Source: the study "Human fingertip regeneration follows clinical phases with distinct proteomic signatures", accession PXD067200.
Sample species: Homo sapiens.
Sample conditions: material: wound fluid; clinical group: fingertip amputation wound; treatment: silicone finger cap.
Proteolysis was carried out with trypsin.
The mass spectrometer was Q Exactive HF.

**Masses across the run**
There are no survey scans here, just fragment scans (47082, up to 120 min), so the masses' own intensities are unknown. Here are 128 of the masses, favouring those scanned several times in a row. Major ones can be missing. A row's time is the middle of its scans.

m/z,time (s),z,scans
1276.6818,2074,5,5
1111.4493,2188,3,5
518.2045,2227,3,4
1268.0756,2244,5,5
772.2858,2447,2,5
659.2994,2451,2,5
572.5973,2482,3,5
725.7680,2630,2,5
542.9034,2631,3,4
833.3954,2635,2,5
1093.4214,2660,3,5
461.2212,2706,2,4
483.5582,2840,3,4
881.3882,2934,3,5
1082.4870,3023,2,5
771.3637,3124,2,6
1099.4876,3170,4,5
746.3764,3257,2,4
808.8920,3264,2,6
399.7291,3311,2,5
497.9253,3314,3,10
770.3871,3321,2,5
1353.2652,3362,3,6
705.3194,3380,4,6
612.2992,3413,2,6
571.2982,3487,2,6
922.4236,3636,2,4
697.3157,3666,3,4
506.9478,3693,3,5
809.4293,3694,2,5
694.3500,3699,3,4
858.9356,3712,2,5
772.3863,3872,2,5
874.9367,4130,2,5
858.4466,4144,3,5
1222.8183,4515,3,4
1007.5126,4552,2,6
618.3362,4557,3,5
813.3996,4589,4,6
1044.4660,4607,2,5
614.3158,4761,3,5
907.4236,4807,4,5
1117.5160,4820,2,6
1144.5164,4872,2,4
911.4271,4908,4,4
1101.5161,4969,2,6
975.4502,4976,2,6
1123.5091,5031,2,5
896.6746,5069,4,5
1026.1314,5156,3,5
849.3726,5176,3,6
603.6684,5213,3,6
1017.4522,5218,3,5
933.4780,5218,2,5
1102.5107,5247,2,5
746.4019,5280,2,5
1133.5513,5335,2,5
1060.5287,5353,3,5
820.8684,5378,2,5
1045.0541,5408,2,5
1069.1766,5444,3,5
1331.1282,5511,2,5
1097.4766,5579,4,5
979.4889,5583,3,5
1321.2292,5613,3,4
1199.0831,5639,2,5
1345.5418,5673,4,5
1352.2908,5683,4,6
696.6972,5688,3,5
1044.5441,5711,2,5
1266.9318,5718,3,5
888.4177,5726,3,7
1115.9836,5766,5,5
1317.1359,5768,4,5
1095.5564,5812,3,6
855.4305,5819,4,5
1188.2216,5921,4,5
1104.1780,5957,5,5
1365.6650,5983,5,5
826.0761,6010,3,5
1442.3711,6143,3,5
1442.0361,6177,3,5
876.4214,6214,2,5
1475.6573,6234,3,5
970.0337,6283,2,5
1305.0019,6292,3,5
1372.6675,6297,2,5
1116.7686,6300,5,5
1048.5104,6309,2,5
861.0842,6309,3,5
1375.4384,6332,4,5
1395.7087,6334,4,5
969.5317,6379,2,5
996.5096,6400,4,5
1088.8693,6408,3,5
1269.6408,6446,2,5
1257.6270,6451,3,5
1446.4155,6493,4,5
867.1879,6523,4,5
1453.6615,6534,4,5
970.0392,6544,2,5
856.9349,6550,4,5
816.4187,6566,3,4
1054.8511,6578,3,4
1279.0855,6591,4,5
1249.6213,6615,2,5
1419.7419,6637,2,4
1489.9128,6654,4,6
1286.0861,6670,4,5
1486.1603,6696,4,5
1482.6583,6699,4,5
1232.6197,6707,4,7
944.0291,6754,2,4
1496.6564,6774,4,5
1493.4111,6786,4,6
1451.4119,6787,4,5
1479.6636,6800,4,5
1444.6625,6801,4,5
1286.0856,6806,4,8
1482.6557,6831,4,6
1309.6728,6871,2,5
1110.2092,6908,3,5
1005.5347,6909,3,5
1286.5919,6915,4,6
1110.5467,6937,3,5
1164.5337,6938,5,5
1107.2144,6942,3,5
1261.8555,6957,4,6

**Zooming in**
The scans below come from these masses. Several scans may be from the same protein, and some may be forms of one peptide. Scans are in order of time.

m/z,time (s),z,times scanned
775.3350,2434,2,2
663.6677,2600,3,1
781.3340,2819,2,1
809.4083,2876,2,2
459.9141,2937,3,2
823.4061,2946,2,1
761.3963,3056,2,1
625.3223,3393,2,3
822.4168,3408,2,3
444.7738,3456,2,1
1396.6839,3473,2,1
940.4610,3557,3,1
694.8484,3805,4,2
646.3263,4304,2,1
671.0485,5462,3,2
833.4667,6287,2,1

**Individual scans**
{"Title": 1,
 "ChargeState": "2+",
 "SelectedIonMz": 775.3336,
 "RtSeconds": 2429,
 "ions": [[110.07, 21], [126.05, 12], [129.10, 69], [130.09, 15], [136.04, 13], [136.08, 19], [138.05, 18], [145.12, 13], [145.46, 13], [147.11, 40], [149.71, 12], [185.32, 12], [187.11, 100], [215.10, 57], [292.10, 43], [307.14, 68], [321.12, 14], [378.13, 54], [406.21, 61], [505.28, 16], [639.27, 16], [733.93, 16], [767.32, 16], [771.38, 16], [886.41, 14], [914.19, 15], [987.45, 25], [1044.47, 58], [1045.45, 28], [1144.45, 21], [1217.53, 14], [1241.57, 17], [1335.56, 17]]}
Ion assignments:
m/z 147.11: y1
m/z 307.14: y2
m/z 406.21: y3
m/z 505.28: y4
m/z 771.38: y6
m/z 886.41: y7
m/z 987.45: y8
m/z 1044.47: y9
m/z 1335.56: y11
m/z 215.10: b2
m/z 378.13: b3
m/z 1144.45: b10
m/z 129.10: y1-H2O
m/z 130.09: y1-NH3
m/z 187.11: a2
m/z 292.10: internal-M(+31.99)Q
m/z 110.07: imm(H)
Match: DVM(+31.99)QGTDEHVVC(+57.02)K (good)

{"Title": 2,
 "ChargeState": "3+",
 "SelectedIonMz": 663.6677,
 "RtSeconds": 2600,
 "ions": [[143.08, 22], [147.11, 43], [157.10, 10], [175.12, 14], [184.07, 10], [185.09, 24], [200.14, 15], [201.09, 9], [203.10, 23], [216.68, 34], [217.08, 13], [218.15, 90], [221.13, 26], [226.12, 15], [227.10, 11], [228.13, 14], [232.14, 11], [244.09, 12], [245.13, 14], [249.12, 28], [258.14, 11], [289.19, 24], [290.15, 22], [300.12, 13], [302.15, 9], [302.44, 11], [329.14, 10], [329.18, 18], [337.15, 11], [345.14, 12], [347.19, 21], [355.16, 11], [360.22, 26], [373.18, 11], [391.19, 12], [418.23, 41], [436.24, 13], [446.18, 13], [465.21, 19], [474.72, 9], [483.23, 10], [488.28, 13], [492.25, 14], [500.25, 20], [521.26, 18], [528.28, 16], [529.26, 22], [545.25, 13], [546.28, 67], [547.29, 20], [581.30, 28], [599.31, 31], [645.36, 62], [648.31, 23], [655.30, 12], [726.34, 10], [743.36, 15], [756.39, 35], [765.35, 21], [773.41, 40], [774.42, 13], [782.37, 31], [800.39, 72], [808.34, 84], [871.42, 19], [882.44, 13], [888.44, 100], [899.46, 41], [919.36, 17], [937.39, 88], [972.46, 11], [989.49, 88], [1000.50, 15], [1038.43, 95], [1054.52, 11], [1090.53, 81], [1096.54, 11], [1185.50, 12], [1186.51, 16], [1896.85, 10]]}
Ion assignments:
m/z 147.11: y1
m/z 218.15: y2
m/z 347.19: y3
m/z 418.23: y4
m/z 546.28: y5
m/z 645.36: y6
m/z 773.41: y7
m/z 888.44: y8
m/z 989.49: y9
m/z 1090.53: y10
m/z 244.09: b2
m/z 500.25: b4
m/z 599.31: b5
m/z 743.36: b7
m/z 800.39: b8
m/z 899.46: b9
m/z 1000.50: b10
m/z 200.14: y2-H2O
m/z 329.18: y3-H2O
m/z 528.28: y5-H2O
m/z 529.26: y5-NH3
m/z 756.39: y7-NH3
m/z 972.46: y9-NH3
m/z 355.16: b3-NH3
m/z 581.30: b5-H2O
m/z 726.34: b7-NH3
m/z 782.37: b8-H2O
m/z 157.10: internal-VG
m/z 185.09: internal-TT-H2O
m/z 201.09: internal-AE
m/z 203.10: internal-TT
m/z 217.08: internal-TD
m/z 228.13: internal-QV
m/z 258.14: internal-GVT
m/z 329.14: internal-QAE
m/z 345.14: internal-TDQ
m/z 446.18: internal-TTDQ
Match: E(+57.02)GKQVGSGVTTDQVQAEAK (tentative); (+57.02)-EGKQVGSGVTTDQVQAEAK (speculative); EGK(+57.02)QVGSGVTTDQVQAEAK (speculative)
Too few site-determining ions to place the modification firmly.

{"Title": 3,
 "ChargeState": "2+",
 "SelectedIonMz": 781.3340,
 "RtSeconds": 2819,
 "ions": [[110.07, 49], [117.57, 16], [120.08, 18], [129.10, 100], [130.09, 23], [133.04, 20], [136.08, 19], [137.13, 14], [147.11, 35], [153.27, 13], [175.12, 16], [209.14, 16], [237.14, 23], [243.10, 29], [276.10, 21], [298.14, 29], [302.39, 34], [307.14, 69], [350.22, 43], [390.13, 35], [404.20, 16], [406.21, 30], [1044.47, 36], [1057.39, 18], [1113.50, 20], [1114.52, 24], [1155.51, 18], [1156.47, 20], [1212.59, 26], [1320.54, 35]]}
Compared with scan 1, this peptide measures about 12.00 Da heavier. The peaks in common include scan 1's y1, y2, y3 and y9. Moved by the same mass: that scan's b3 to 390.13, b10 to 1156.47.
Ion assignments:
m/z 147.11: y1
m/z 307.14: y2
m/z 406.21: y3
m/z 1044.47: y9
m/z 243.10: b2
m/z 390.13: b3
m/z 1057.39: b9
m/z 1156.47: b10
m/z 129.10: y1-H2O
m/z 130.09: y1-NH3
m/z 1155.51: y10-NH3
m/z 209.14: internal-HV-CO
m/z 237.14: internal-HV
m/z 276.10: internal-M(+15.99)Q
m/z 110.07: imm(H)
m/z 133.04: imm(C(cam))
Match: (+27.99)-DVM(+15.99)QGTDEHVVC(+57.02)K (good)

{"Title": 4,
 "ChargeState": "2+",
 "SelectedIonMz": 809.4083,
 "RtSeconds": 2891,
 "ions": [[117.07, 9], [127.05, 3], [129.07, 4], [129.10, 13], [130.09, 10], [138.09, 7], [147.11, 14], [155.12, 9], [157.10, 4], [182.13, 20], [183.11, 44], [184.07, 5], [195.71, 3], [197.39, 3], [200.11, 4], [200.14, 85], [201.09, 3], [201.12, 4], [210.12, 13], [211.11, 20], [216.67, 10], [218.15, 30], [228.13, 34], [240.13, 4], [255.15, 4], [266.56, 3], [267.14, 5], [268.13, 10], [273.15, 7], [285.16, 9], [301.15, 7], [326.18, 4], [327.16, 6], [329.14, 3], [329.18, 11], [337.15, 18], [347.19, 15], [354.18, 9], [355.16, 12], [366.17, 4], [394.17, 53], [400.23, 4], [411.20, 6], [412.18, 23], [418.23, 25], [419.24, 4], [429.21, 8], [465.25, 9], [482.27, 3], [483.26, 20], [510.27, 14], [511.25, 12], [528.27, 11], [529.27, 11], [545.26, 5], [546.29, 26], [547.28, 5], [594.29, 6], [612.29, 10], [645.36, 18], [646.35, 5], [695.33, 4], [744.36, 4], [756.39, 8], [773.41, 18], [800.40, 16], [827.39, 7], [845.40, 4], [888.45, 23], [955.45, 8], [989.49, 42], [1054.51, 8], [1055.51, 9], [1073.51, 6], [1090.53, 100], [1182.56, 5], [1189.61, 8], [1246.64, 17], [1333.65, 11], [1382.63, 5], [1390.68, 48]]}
Ion assignments:
m/z 147.11: y1
m/z 218.15: y2
m/z 347.19: y3
m/z 418.23: y4
m/z 546.29: y5
m/z 645.36: y6
m/z 773.41: y7
m/z 888.45: y8
m/z 989.49: y9
m/z 1090.53: y10
m/z 1189.61: y11
m/z 1246.64: y12
m/z 1333.65: y13
m/z 1390.68: y14
m/z 228.13: b2
m/z 285.16: b3
m/z 429.21: b5
m/z 528.27: b6
m/z 845.40: b9
m/z 129.10: y1-H2O
m/z 130.09: y1-NH3
m/z 201.12: y2-NH3
m/z 329.18: y3-H2O
m/z 400.23: y4-H2O
m/z 529.27: y5-NH3
m/z 756.39: y7-NH3
m/z 1073.51: y10-NH3
m/z 210.12: b2-H2O
m/z 211.11: b2-NH3
m/z 267.14: b3-H2O
m/z 268.13: b3-NH3
m/z 354.18: b4-H2O
m/z 355.16: b4-NH3
m/z 411.20: b5-H2O
m/z 412.18: b5-NH3
m/z 510.27: b6-H2O
m/z 511.25: b6-NH3
m/z 612.29: b7-NH3
m/z 827.39: b9-H2O
m/z 955.45: b10-H2O
m/z 1054.51: b11-H2O
m/z 1055.51: b11-NH3
m/z 1182.56: b12-H2O
m/z 200.14: a2
m/z 800.40: prec-H2O 2+
m/z 157.10: internal-VG
m/z 201.09: internal-AE
m/z 301.15: internal-VGSG
Match: QVGSGVTTDQVQAEAK (firm)

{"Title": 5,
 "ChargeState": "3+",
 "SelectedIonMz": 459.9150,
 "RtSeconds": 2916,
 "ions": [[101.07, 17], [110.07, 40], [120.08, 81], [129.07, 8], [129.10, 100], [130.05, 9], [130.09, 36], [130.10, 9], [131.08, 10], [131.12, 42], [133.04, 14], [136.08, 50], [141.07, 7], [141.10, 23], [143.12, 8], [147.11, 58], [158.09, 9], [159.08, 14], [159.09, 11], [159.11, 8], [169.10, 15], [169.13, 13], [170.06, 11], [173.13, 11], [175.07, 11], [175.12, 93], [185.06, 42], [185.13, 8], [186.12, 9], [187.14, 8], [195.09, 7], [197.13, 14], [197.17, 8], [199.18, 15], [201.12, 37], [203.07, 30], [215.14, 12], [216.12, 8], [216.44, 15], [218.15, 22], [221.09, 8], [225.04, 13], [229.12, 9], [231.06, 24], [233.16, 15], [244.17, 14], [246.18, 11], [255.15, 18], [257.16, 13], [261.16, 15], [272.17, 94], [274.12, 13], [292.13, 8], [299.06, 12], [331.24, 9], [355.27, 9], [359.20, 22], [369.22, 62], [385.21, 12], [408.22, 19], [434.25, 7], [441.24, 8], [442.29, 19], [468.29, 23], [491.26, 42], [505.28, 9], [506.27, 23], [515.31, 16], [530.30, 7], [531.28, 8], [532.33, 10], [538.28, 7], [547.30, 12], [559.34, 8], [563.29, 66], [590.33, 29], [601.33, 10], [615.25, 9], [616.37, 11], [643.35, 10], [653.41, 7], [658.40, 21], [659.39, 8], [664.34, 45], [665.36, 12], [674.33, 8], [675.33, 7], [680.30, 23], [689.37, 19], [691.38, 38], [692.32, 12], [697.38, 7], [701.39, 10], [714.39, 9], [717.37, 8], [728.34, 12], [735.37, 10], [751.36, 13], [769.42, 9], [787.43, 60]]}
Ion assignments:
m/z 175.12: y1
m/z 272.17: y2
m/z 359.20: y3
m/z 506.27: y4
m/z 563.29: y5
m/z 664.34: y6
m/z 735.37: y7
m/z 355.27: b3
m/z 643.35: b5
m/z 714.39: b6
m/z 158.09: y1-NH3
m/z 255.15: y2-NH3
m/z 717.37: y7-H2O
m/z 169.13: b3-H2O 2+
m/z 689.37: prec 2+
m/z 292.13: internal-GFS
m/z 101.07: imm(Q)
m/z 120.08: imm(F)
m/z 133.04: imm(C(cam))
Match: KLIC(+57.02)QATGFSPR (firm)

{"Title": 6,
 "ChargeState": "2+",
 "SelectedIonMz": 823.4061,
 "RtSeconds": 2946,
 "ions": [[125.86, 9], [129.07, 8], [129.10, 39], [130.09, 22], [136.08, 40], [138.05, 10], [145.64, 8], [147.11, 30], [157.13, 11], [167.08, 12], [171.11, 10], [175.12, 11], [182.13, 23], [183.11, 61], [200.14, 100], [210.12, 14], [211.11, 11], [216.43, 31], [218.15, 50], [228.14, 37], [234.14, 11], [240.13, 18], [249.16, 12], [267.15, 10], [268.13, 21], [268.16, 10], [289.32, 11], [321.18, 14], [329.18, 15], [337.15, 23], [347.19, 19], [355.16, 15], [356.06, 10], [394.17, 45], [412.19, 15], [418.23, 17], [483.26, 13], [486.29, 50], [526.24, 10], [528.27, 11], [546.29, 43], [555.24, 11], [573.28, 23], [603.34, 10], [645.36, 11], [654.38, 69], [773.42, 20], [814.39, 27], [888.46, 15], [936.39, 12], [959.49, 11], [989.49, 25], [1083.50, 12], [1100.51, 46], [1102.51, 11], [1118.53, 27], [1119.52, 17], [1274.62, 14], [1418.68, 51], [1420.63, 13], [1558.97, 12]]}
Relative to scan 4, this peptide measures about 28.00 Da heavier. Recurring here: scan 4's y1, y2, y3, y4, y5, y6, y7 and y9. Moved by the same mass: scan 4's y10 to 1118.53, y12 to 1274.62, y14 to 1418.68.
Ion assignments:
m/z 147.11: y1
m/z 218.15: y2
m/z 347.19: y3
m/z 418.23: y4
m/z 546.29: y5
m/z 645.36: y6
m/z 773.42: y7
m/z 989.49: y9
m/z 1118.53: y10
m/z 1274.62: y12
m/z 1418.68: y14
m/z 228.14: b2
m/z 1100.51: b11
m/z 129.10: y1-H2O
m/z 130.09: y1-NH3
m/z 329.18: y3-H2O
m/z 210.12: b2-H2O
m/z 211.11: b2-NH3
m/z 267.15: b3-H2O
m/z 268.13: b3-NH3
m/z 355.16: b4-NH3
m/z 412.19: b5-NH3
m/z 1083.50: b11-NH3
m/z 200.14: a2
m/z 814.39: prec-H2O 2+
Match: QVGSGVT(+27.99)TDQVQAEAK (good)

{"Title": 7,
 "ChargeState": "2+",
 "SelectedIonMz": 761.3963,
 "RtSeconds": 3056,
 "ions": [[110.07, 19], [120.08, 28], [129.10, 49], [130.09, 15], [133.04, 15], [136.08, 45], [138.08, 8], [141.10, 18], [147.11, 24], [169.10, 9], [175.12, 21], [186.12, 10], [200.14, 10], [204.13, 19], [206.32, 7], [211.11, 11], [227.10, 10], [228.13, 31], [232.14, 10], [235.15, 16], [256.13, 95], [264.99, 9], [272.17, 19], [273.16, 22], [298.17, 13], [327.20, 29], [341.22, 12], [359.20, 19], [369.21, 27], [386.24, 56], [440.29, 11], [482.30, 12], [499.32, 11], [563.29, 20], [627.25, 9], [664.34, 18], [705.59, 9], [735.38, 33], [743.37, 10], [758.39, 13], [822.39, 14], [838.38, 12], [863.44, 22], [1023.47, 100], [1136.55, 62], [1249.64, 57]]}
Ion assignments:
m/z 175.12: y1
m/z 272.17: y2
m/z 359.20: y3
m/z 563.29: y5
m/z 664.34: y6
m/z 735.38: y7
m/z 863.44: y8
m/z 1023.47: y9
m/z 1136.55: y10
m/z 1249.64: y11
m/z 273.16: b2
m/z 386.24: b3
m/z 499.32: b4
m/z 256.13: b2-NH3
m/z 369.21: b3-NH3
m/z 482.30: b4-NH3
m/z 120.08: imm(F)
m/z 133.04: imm(C(cam))
Match: SK(+57.02)LIC(+57.02)QATGFSPR (tentative); (+57.02)-SKLIC(+57.02)QATGFSPR (speculative)
Too few site-determining ions to place the modification firmly.

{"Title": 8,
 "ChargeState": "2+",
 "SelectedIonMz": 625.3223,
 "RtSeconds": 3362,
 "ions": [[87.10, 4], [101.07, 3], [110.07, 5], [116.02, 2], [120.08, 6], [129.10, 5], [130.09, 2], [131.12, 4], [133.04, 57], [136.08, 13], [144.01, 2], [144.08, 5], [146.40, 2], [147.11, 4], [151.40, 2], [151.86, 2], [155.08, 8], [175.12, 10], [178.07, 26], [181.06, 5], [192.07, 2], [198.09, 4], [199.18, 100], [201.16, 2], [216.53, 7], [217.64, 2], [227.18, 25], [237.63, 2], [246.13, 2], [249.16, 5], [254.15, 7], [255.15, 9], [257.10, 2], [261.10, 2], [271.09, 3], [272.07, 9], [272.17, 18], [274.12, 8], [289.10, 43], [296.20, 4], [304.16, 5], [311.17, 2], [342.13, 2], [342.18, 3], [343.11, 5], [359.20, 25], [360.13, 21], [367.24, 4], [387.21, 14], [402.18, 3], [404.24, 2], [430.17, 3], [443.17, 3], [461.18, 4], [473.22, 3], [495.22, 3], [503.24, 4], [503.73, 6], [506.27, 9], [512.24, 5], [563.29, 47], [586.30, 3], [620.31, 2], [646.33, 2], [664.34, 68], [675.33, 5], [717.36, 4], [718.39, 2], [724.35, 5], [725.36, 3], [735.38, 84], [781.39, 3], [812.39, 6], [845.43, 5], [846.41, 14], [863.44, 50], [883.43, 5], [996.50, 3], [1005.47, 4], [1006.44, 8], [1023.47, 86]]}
Against scan 5, the neutral mass is about 128.09 Da lighter. Shared peaks include that scan's y1, y2, y3, y4, y5, y6 and y7. Shifted by that mass: scan 5's b3 to 227.18 (b2 here), b6 to 586.30 (b5 here).
Ion assignments:
m/z 175.12: y1
m/z 272.17: y2
m/z 359.20: y3
m/z 506.27: y4
m/z 563.29: y5
m/z 664.34: y6
m/z 735.38: y7
m/z 863.44: y8
m/z 1023.47: y9
m/z 512.24: y9 2+
m/z 227.18: b2
m/z 387.21: b3
m/z 586.30: b5
m/z 255.15: y2-NH3
m/z 342.18: y3-NH3
m/z 646.33: y6-H2O
m/z 717.36: y7-H2O
m/z 845.43: y8-H2O
m/z 846.41: y8-NH3
m/z 1005.47: y9-H2O
m/z 1006.44: y9-NH3
m/z 503.24: y9-H2O 2+
m/z 503.73: y9-NH3 2+
m/z 199.18: a2
m/z 246.13: internal-IC(+57.02)-CO
m/z 261.10: internal-C(+57.02)Q-CO
m/z 274.12: internal-IC(+57.02)
m/z 289.10: internal-C(+57.02)Q
m/z 360.13: internal-C(+57.02)QA
m/z 402.18: internal-IC(+57.02)Q
m/z 461.18: internal-C(+57.02)QAT
m/z 473.22: internal-IC(+57.02)QA
m/z 101.07: imm(Q)
m/z 120.08: imm(F)
m/z 133.04: imm(C(cam))
Match: LIC(+57.02)QATGFSPR (firm)

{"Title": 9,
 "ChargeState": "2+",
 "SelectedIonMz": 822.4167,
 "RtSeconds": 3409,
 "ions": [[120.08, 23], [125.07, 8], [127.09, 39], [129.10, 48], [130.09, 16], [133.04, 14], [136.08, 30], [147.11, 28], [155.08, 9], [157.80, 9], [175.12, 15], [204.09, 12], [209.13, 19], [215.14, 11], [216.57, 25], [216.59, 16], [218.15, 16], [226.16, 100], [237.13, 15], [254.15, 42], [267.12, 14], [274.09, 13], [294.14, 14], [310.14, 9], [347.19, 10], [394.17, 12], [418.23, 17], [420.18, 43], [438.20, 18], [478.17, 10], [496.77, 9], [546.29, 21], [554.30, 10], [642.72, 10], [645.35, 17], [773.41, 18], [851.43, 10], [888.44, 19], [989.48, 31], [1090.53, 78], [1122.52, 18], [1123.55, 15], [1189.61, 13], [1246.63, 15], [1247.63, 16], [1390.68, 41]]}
Relative to scan 4, this peptide measures about 26.02 Da heavier. The peaks in common include that scan's y6, y7, y8, y9, y10, y11, y12 and y14. Moved by the same mass: that scan's b2 to 254.15, b6 to 554.30.
Ion assignments:
m/z 147.11: y1
m/z 218.15: y2
m/z 347.19: y3
m/z 418.23: y4
m/z 546.29: y5
m/z 645.35: y6
m/z 773.41: y7
m/z 888.44: y8
m/z 989.48: y9
m/z 1090.53: y10
m/z 1189.61: y11
m/z 1246.63: y12
m/z 1390.68: y14
m/z 155.08: b1
m/z 254.15: b2
m/z 554.30: b6
m/z 129.10: y1-H2O
m/z 130.09: y1-NH3
m/z 237.13: b2-NH3
m/z 294.14: b3-NH3
m/z 438.20: b5-NH3
m/z 127.09: a1
m/z 226.16: a2
m/z 1247.63: y12 isotope
Match: (+26.02)-QVGSGVTTDQVQAEAK (fair)

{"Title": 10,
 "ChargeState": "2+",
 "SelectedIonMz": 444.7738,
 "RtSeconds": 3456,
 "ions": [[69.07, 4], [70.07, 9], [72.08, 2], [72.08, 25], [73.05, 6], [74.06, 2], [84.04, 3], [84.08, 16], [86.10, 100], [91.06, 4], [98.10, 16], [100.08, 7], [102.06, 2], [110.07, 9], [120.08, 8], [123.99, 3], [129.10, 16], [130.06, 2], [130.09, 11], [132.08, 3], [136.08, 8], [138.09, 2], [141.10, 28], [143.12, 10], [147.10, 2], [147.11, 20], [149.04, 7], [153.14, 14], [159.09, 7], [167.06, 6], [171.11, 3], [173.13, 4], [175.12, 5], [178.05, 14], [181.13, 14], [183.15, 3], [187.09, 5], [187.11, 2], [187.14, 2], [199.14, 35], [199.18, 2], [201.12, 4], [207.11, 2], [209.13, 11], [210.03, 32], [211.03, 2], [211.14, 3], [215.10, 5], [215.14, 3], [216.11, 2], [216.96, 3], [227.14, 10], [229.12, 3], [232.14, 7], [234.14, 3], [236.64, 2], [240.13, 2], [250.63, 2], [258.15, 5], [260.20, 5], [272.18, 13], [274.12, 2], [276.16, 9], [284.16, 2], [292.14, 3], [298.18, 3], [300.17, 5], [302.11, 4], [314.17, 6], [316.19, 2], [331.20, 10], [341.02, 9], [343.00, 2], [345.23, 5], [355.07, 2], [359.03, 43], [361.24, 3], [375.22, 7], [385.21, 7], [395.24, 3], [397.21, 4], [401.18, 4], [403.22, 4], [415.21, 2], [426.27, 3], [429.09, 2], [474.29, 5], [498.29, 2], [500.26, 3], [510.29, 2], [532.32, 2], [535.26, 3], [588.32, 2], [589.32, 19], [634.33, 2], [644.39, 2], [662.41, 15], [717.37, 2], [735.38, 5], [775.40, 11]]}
Ion assignments:
m/z 147.11: y1
m/z 260.20: y2
m/z 361.24: y3
m/z 662.41: y6
m/z 227.14: b2
m/z 314.17: b3
m/z 415.21: b4
m/z 129.10: y1-H2O
m/z 130.09: y1-NH3
m/z 644.39: y6-H2O
m/z 209.13: b2-H2O
m/z 397.21: b4-H2O
m/z 510.29: b5-H2O
m/z 98.10: a1
m/z 199.14: a2
m/z 298.18: internal-TLT-H2O
m/z 316.19: internal-TLT
m/z 403.22: internal-TSTL
m/z 72.08: imm(V)
m/z 74.06: imm(T)
m/z 84.08: imm(K-NH3)
m/z 86.10: imm(L/I)
Match: (+26.02)-VTSTLTIK (fair)

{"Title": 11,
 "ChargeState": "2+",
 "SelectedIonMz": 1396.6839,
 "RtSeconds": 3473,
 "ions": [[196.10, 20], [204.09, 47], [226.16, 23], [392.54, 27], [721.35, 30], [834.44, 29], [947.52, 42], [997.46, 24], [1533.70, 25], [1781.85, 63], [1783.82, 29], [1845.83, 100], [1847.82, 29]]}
Ion assignments:
m/z 1533.70: y13
m/z 1845.83: y16
m/z 721.35: b7
m/z 834.44: b8
m/z 947.52: b9
m/z 1781.85: y16-CH4SO
Match: YAATSQVLLPSKDVM(+15.99)QGTDEHVVC(+57.02)K (tentative)

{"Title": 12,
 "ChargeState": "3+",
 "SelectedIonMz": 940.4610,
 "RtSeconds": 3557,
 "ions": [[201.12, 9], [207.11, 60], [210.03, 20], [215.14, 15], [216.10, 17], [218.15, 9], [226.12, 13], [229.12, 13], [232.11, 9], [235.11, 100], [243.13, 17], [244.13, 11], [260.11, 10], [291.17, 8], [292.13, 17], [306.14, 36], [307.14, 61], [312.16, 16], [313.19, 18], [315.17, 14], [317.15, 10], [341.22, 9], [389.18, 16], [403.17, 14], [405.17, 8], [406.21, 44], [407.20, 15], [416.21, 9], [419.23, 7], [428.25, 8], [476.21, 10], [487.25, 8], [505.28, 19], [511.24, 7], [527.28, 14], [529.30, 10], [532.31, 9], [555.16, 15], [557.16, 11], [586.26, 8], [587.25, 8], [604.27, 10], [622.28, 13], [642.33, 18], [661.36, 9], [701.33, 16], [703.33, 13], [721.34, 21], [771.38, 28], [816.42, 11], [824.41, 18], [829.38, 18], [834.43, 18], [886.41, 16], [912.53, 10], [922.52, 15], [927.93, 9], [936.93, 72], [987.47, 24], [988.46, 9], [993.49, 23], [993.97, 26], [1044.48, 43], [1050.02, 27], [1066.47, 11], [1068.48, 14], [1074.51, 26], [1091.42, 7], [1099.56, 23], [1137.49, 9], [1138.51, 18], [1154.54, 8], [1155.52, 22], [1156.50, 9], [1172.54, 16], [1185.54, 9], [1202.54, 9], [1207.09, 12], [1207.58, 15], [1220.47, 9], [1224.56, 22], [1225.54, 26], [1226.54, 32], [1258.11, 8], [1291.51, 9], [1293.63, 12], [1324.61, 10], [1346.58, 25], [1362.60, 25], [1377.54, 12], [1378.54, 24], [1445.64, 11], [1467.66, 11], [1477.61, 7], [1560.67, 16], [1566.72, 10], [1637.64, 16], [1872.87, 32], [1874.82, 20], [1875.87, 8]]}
Ion assignments: no ion series assigned
Match: no confident match

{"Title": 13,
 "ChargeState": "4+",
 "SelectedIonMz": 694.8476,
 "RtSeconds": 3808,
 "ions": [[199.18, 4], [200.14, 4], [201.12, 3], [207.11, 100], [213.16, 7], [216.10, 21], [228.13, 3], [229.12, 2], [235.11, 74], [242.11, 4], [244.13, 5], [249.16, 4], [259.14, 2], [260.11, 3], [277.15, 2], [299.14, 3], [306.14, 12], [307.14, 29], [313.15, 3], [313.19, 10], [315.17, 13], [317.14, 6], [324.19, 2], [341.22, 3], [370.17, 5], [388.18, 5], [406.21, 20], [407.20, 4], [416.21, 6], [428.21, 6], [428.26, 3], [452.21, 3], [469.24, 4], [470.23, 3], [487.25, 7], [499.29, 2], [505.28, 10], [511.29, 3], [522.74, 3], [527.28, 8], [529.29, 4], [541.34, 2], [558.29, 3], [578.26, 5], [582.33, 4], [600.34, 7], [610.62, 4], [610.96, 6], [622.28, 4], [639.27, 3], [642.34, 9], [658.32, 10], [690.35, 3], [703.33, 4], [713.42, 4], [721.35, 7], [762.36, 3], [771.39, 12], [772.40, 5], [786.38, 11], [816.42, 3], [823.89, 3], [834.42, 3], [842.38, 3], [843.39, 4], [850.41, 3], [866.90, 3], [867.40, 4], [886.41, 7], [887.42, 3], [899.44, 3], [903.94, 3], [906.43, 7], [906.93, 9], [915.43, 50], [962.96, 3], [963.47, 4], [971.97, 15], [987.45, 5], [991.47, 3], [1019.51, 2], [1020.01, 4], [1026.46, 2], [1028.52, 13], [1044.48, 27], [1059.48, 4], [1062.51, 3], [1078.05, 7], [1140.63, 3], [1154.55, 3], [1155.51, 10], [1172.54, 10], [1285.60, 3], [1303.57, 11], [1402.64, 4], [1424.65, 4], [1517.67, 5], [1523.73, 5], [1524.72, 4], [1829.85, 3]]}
Relative to scan 1, the neutral mass is about 1226.71 Da heavier. The peaks in common include that scan's y2, y3, y4, y6, y7, y8 and y9.
Ion assignments:
m/z 307.14: y2
m/z 406.21: y3
m/z 505.28: y4
m/z 642.34: y5
m/z 771.39: y6
m/z 886.41: y7
m/z 987.45: y8
m/z 1044.48: y9
m/z 522.74: y9 2+
m/z 1172.54: y10
m/z 1303.57: y11
m/z 1402.64: y12
m/z 1517.67: y13
m/z 866.90: y15 2+
m/z 578.26: y15 3+
m/z 1829.85: y16
m/z 915.43: y16 2+
m/z 610.62: y16 3+
m/z 971.97: y17 2+
m/z 1028.52: y18 2+
m/z 1078.05: y19 2+
m/z 235.11: b2
m/z 306.14: b3
m/z 622.28: b6
m/z 721.35: b7
m/z 1026.46: y9-H2O
m/z 1155.51: y10-NH3
m/z 906.43: y16-H2O 2+
m/z 906.93: y16-NH3 2+
m/z 962.96: y17-H2O 2+
m/z 1019.51: y18-H2O 2+
m/z 1020.01: y18-NH3 2+
m/z 703.33: b7-H2O
m/z 816.42: b8-H2O
m/z 207.11: a2
m/z 200.14: internal-QV-CO
m/z 213.16: internal-VL
m/z 216.10: internal-SQ
m/z 228.13: internal-QV
m/z 244.13: internal-KD
m/z 260.11: internal-MQ
m/z 299.14: internal-TSQ-H2O
m/z 313.19: internal-PSK
m/z 315.17: internal-SQV
m/z 317.14: internal-TSQ
m/z 341.22: internal-QVL
m/z 416.21: internal-TSQV
m/z 428.21: internal-PSKD
m/z 527.28: internal-PSKDV
m/z 658.32: internal-PSKDVM
m/z 610.96: y16 3+ isotope
m/z 867.40: y15 2+ isotope
Match: YAATSQVLLPSKDVMQGTDEHVVC(+57.02)K (firm)

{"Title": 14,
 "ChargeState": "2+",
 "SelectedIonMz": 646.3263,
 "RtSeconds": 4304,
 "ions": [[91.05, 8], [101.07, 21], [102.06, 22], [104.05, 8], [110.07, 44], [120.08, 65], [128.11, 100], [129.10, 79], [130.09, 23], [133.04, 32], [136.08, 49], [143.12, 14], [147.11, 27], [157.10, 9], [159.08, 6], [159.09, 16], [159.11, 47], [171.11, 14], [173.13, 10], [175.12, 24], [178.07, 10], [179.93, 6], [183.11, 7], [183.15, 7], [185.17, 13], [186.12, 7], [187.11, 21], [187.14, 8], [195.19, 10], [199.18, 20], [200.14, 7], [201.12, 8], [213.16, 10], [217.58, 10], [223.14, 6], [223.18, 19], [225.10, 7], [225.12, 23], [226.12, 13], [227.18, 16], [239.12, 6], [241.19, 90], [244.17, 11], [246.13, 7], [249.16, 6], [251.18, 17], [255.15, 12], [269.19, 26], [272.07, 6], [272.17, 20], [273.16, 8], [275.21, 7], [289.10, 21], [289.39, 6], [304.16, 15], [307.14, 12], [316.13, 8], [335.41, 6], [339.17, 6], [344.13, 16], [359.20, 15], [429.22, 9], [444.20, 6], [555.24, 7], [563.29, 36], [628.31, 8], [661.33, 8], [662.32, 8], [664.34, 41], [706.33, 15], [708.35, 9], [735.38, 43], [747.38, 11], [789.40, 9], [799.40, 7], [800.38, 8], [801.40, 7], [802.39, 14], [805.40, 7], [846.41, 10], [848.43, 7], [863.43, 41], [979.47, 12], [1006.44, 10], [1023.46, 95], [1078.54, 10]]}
Relative to scan 8, this peptide measures about 42.01 Da heavier. Shared peaks include scan 8's y1, y2, y3, y5, y6, y7, y8 and y9. Moved by the same mass: that scan's b2 to 269.19, b3 to 429.22, b5 to 628.31.
Ion assignments:
m/z 175.12: y1
m/z 272.17: y2
m/z 359.20: y3
m/z 563.29: y5
m/z 664.34: y6
m/z 735.38: y7
m/z 863.43: y8
m/z 1023.46: y9
m/z 269.19: b2
m/z 429.22: b3
m/z 628.31: b5
m/z 255.15: y2-NH3
m/z 846.41: y8-NH3
m/z 1006.44: y9-NH3
m/z 251.18: b2-H2O
m/z 128.11: a1
m/z 241.19: a2
m/z 159.08: internal-TG
m/z 289.10: internal-C(+57.02)Q
m/z 101.07: imm(Q)
m/z 120.08: imm(F)
m/z 133.04: imm(C(cam))
Match: (+42.01)-LIC(+57.02)QATGFSPR (fair)

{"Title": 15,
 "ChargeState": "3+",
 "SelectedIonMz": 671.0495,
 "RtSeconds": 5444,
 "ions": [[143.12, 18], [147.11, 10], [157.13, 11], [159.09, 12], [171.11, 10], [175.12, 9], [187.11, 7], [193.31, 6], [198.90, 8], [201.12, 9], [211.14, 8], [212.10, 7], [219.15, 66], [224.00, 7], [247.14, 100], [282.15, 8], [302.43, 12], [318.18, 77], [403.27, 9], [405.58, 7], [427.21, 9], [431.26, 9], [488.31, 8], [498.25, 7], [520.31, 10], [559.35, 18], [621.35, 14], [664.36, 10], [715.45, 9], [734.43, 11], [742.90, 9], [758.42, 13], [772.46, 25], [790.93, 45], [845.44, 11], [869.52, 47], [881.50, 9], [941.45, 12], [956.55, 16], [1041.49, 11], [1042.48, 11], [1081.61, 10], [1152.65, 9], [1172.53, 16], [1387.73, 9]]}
Ion assignments:
m/z 147.11: y1
m/z 520.31: y4
m/z 621.35: y5
m/z 734.43: y6
m/z 881.50: y7
m/z 1081.61: y9
m/z 1152.65: y10
m/z 790.93: y14 2+
m/z 247.14: b2
m/z 318.18: b3
m/z 431.26: b4
m/z 159.09: y3-H2O 2+
m/z 219.15: a2
m/z 403.27: a4
m/z 211.14: internal-IP
Match: VFAIPPSFASIFLTK(+57.02)STK (fair)

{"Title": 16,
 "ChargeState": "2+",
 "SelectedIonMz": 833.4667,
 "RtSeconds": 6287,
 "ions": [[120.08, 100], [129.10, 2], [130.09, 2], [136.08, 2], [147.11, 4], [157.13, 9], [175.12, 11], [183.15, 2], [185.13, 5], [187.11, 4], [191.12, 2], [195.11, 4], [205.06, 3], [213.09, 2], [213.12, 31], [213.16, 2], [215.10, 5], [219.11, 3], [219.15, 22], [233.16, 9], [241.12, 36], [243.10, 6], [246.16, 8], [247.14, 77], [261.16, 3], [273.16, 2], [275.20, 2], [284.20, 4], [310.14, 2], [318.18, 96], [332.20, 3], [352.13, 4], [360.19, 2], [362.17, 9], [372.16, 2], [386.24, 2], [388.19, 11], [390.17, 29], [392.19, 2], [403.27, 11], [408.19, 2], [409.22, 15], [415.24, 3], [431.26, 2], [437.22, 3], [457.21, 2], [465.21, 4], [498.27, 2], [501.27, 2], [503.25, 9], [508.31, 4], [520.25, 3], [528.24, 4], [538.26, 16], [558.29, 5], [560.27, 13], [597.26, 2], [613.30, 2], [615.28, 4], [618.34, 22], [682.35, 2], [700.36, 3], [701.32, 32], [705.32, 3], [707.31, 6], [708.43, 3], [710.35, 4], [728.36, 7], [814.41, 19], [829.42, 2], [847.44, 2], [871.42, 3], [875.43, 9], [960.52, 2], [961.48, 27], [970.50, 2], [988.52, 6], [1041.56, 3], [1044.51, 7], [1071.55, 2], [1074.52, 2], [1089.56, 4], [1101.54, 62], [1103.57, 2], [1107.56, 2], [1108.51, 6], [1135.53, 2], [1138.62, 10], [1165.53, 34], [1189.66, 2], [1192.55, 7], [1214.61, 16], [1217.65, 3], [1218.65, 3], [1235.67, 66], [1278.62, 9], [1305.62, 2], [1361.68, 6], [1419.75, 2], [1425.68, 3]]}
Ion assignments:
m/z 147.11: y1
m/z 508.31: y4
m/z 708.43: y6
m/z 1041.56: y9
m/z 1138.62: y10
m/z 1235.67: y11
m/z 618.34: y11 2+
m/z 247.14: b2
m/z 318.18: b3
m/z 129.10: y1-H2O
m/z 130.09: y1-NH3
m/z 1217.65: y11-H2O
m/z 219.15: a2
m/z 157.13: internal-AI-CO
m/z 185.13: internal-AI
m/z 191.12: internal-FA-CO
m/z 195.11: internal-PP
m/z 213.09: internal-PS(+27.99)
m/z 219.11: internal-FA
m/z 233.16: internal-IF-CO
m/z 261.16: internal-IF
m/z 310.14: internal-PPS(+27.99)
m/z 332.20: internal-FAI
m/z 457.21: internal-PPS(+27.99)F
m/z 528.24: internal-PPS(+27.99)FA
m/z 615.28: internal-PPS(+27.99)FAS
m/z 120.08: imm(F)
m/z 1218.65: y11-H2O isotope
Match: VFAIPPS(+27.99)FASIFLTK (fair)

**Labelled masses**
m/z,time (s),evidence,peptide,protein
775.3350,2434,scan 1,DVM(+31.99)QGTDEHVVC(+57.02)K,IGHM
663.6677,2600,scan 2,E(+57.02)GKQVGSGVTTDQVQAEAK (only a guess),"IGHM (or a close relative), if the peptide is right"
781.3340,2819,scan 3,(+27.99)-DVM(+15.99)QGTDEHVVC(+57.02)K,IGHM
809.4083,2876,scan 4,QVGSGVTTDQVQAEAK,IGHM (or a close relative)
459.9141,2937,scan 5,KLIC(+57.02)QATGFSPR,IGHM (or a close relative)
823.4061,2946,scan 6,QVGSGVT(+27.99)TDQVQAEAK,IGHM (or a close relative)
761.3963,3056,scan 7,SK(+57.02)LIC(+57.02)QATGFSPR (only a guess),"IGHM (or a close relative), if the peptide is right"
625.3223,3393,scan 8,LIC(+57.02)QATGFSPR,IGHM (or a close relative)
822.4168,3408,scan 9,(+26.02)-QVGSGVTTDQVQAEAK (uncertain),"IGHM (or a close relative), if the peptide is right"
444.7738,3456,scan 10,(+26.02)-VTSTLTIK (uncertain),"IGHM (or a close relative), if the peptide is right"
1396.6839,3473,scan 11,YAATSQVLLPSKDVM(+15.99)QGTDEHVVC(+57.02)K (uncertain),"IGHM, if the peptide is right"
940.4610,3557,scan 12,unknown,-
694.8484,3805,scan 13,YAATSQVLLPSKDVMQGTDEHVVC(+57.02)K,IGHM
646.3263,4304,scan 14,(+42.01)-LIC(+57.02)QATGFSPR (uncertain),"IGHM (or a close relative), if the peptide is right"
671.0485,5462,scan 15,VFAIPPSFASIFLTK(+57.02)STK (uncertain),"IGHM (or a close relative), if the peptide is right"
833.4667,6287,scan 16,VFAIPPS(+27.99)FASIFLTK (uncertain),"IGHM (or a close relative), if the peptide is right"

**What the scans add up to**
- Scans 1, 3, 4, 5, 6, 8 and 13: 5 peptides of Immunoglobulin heavy constant mu (IGHM, P01871). These scans cover residues 65-89, 131-142 and 154-169 of its 474 residues. 3 of the peptides could also come from a close relative. Scans 2, 7, 9, 10, 11, 14, 15 and 16 may belong here too.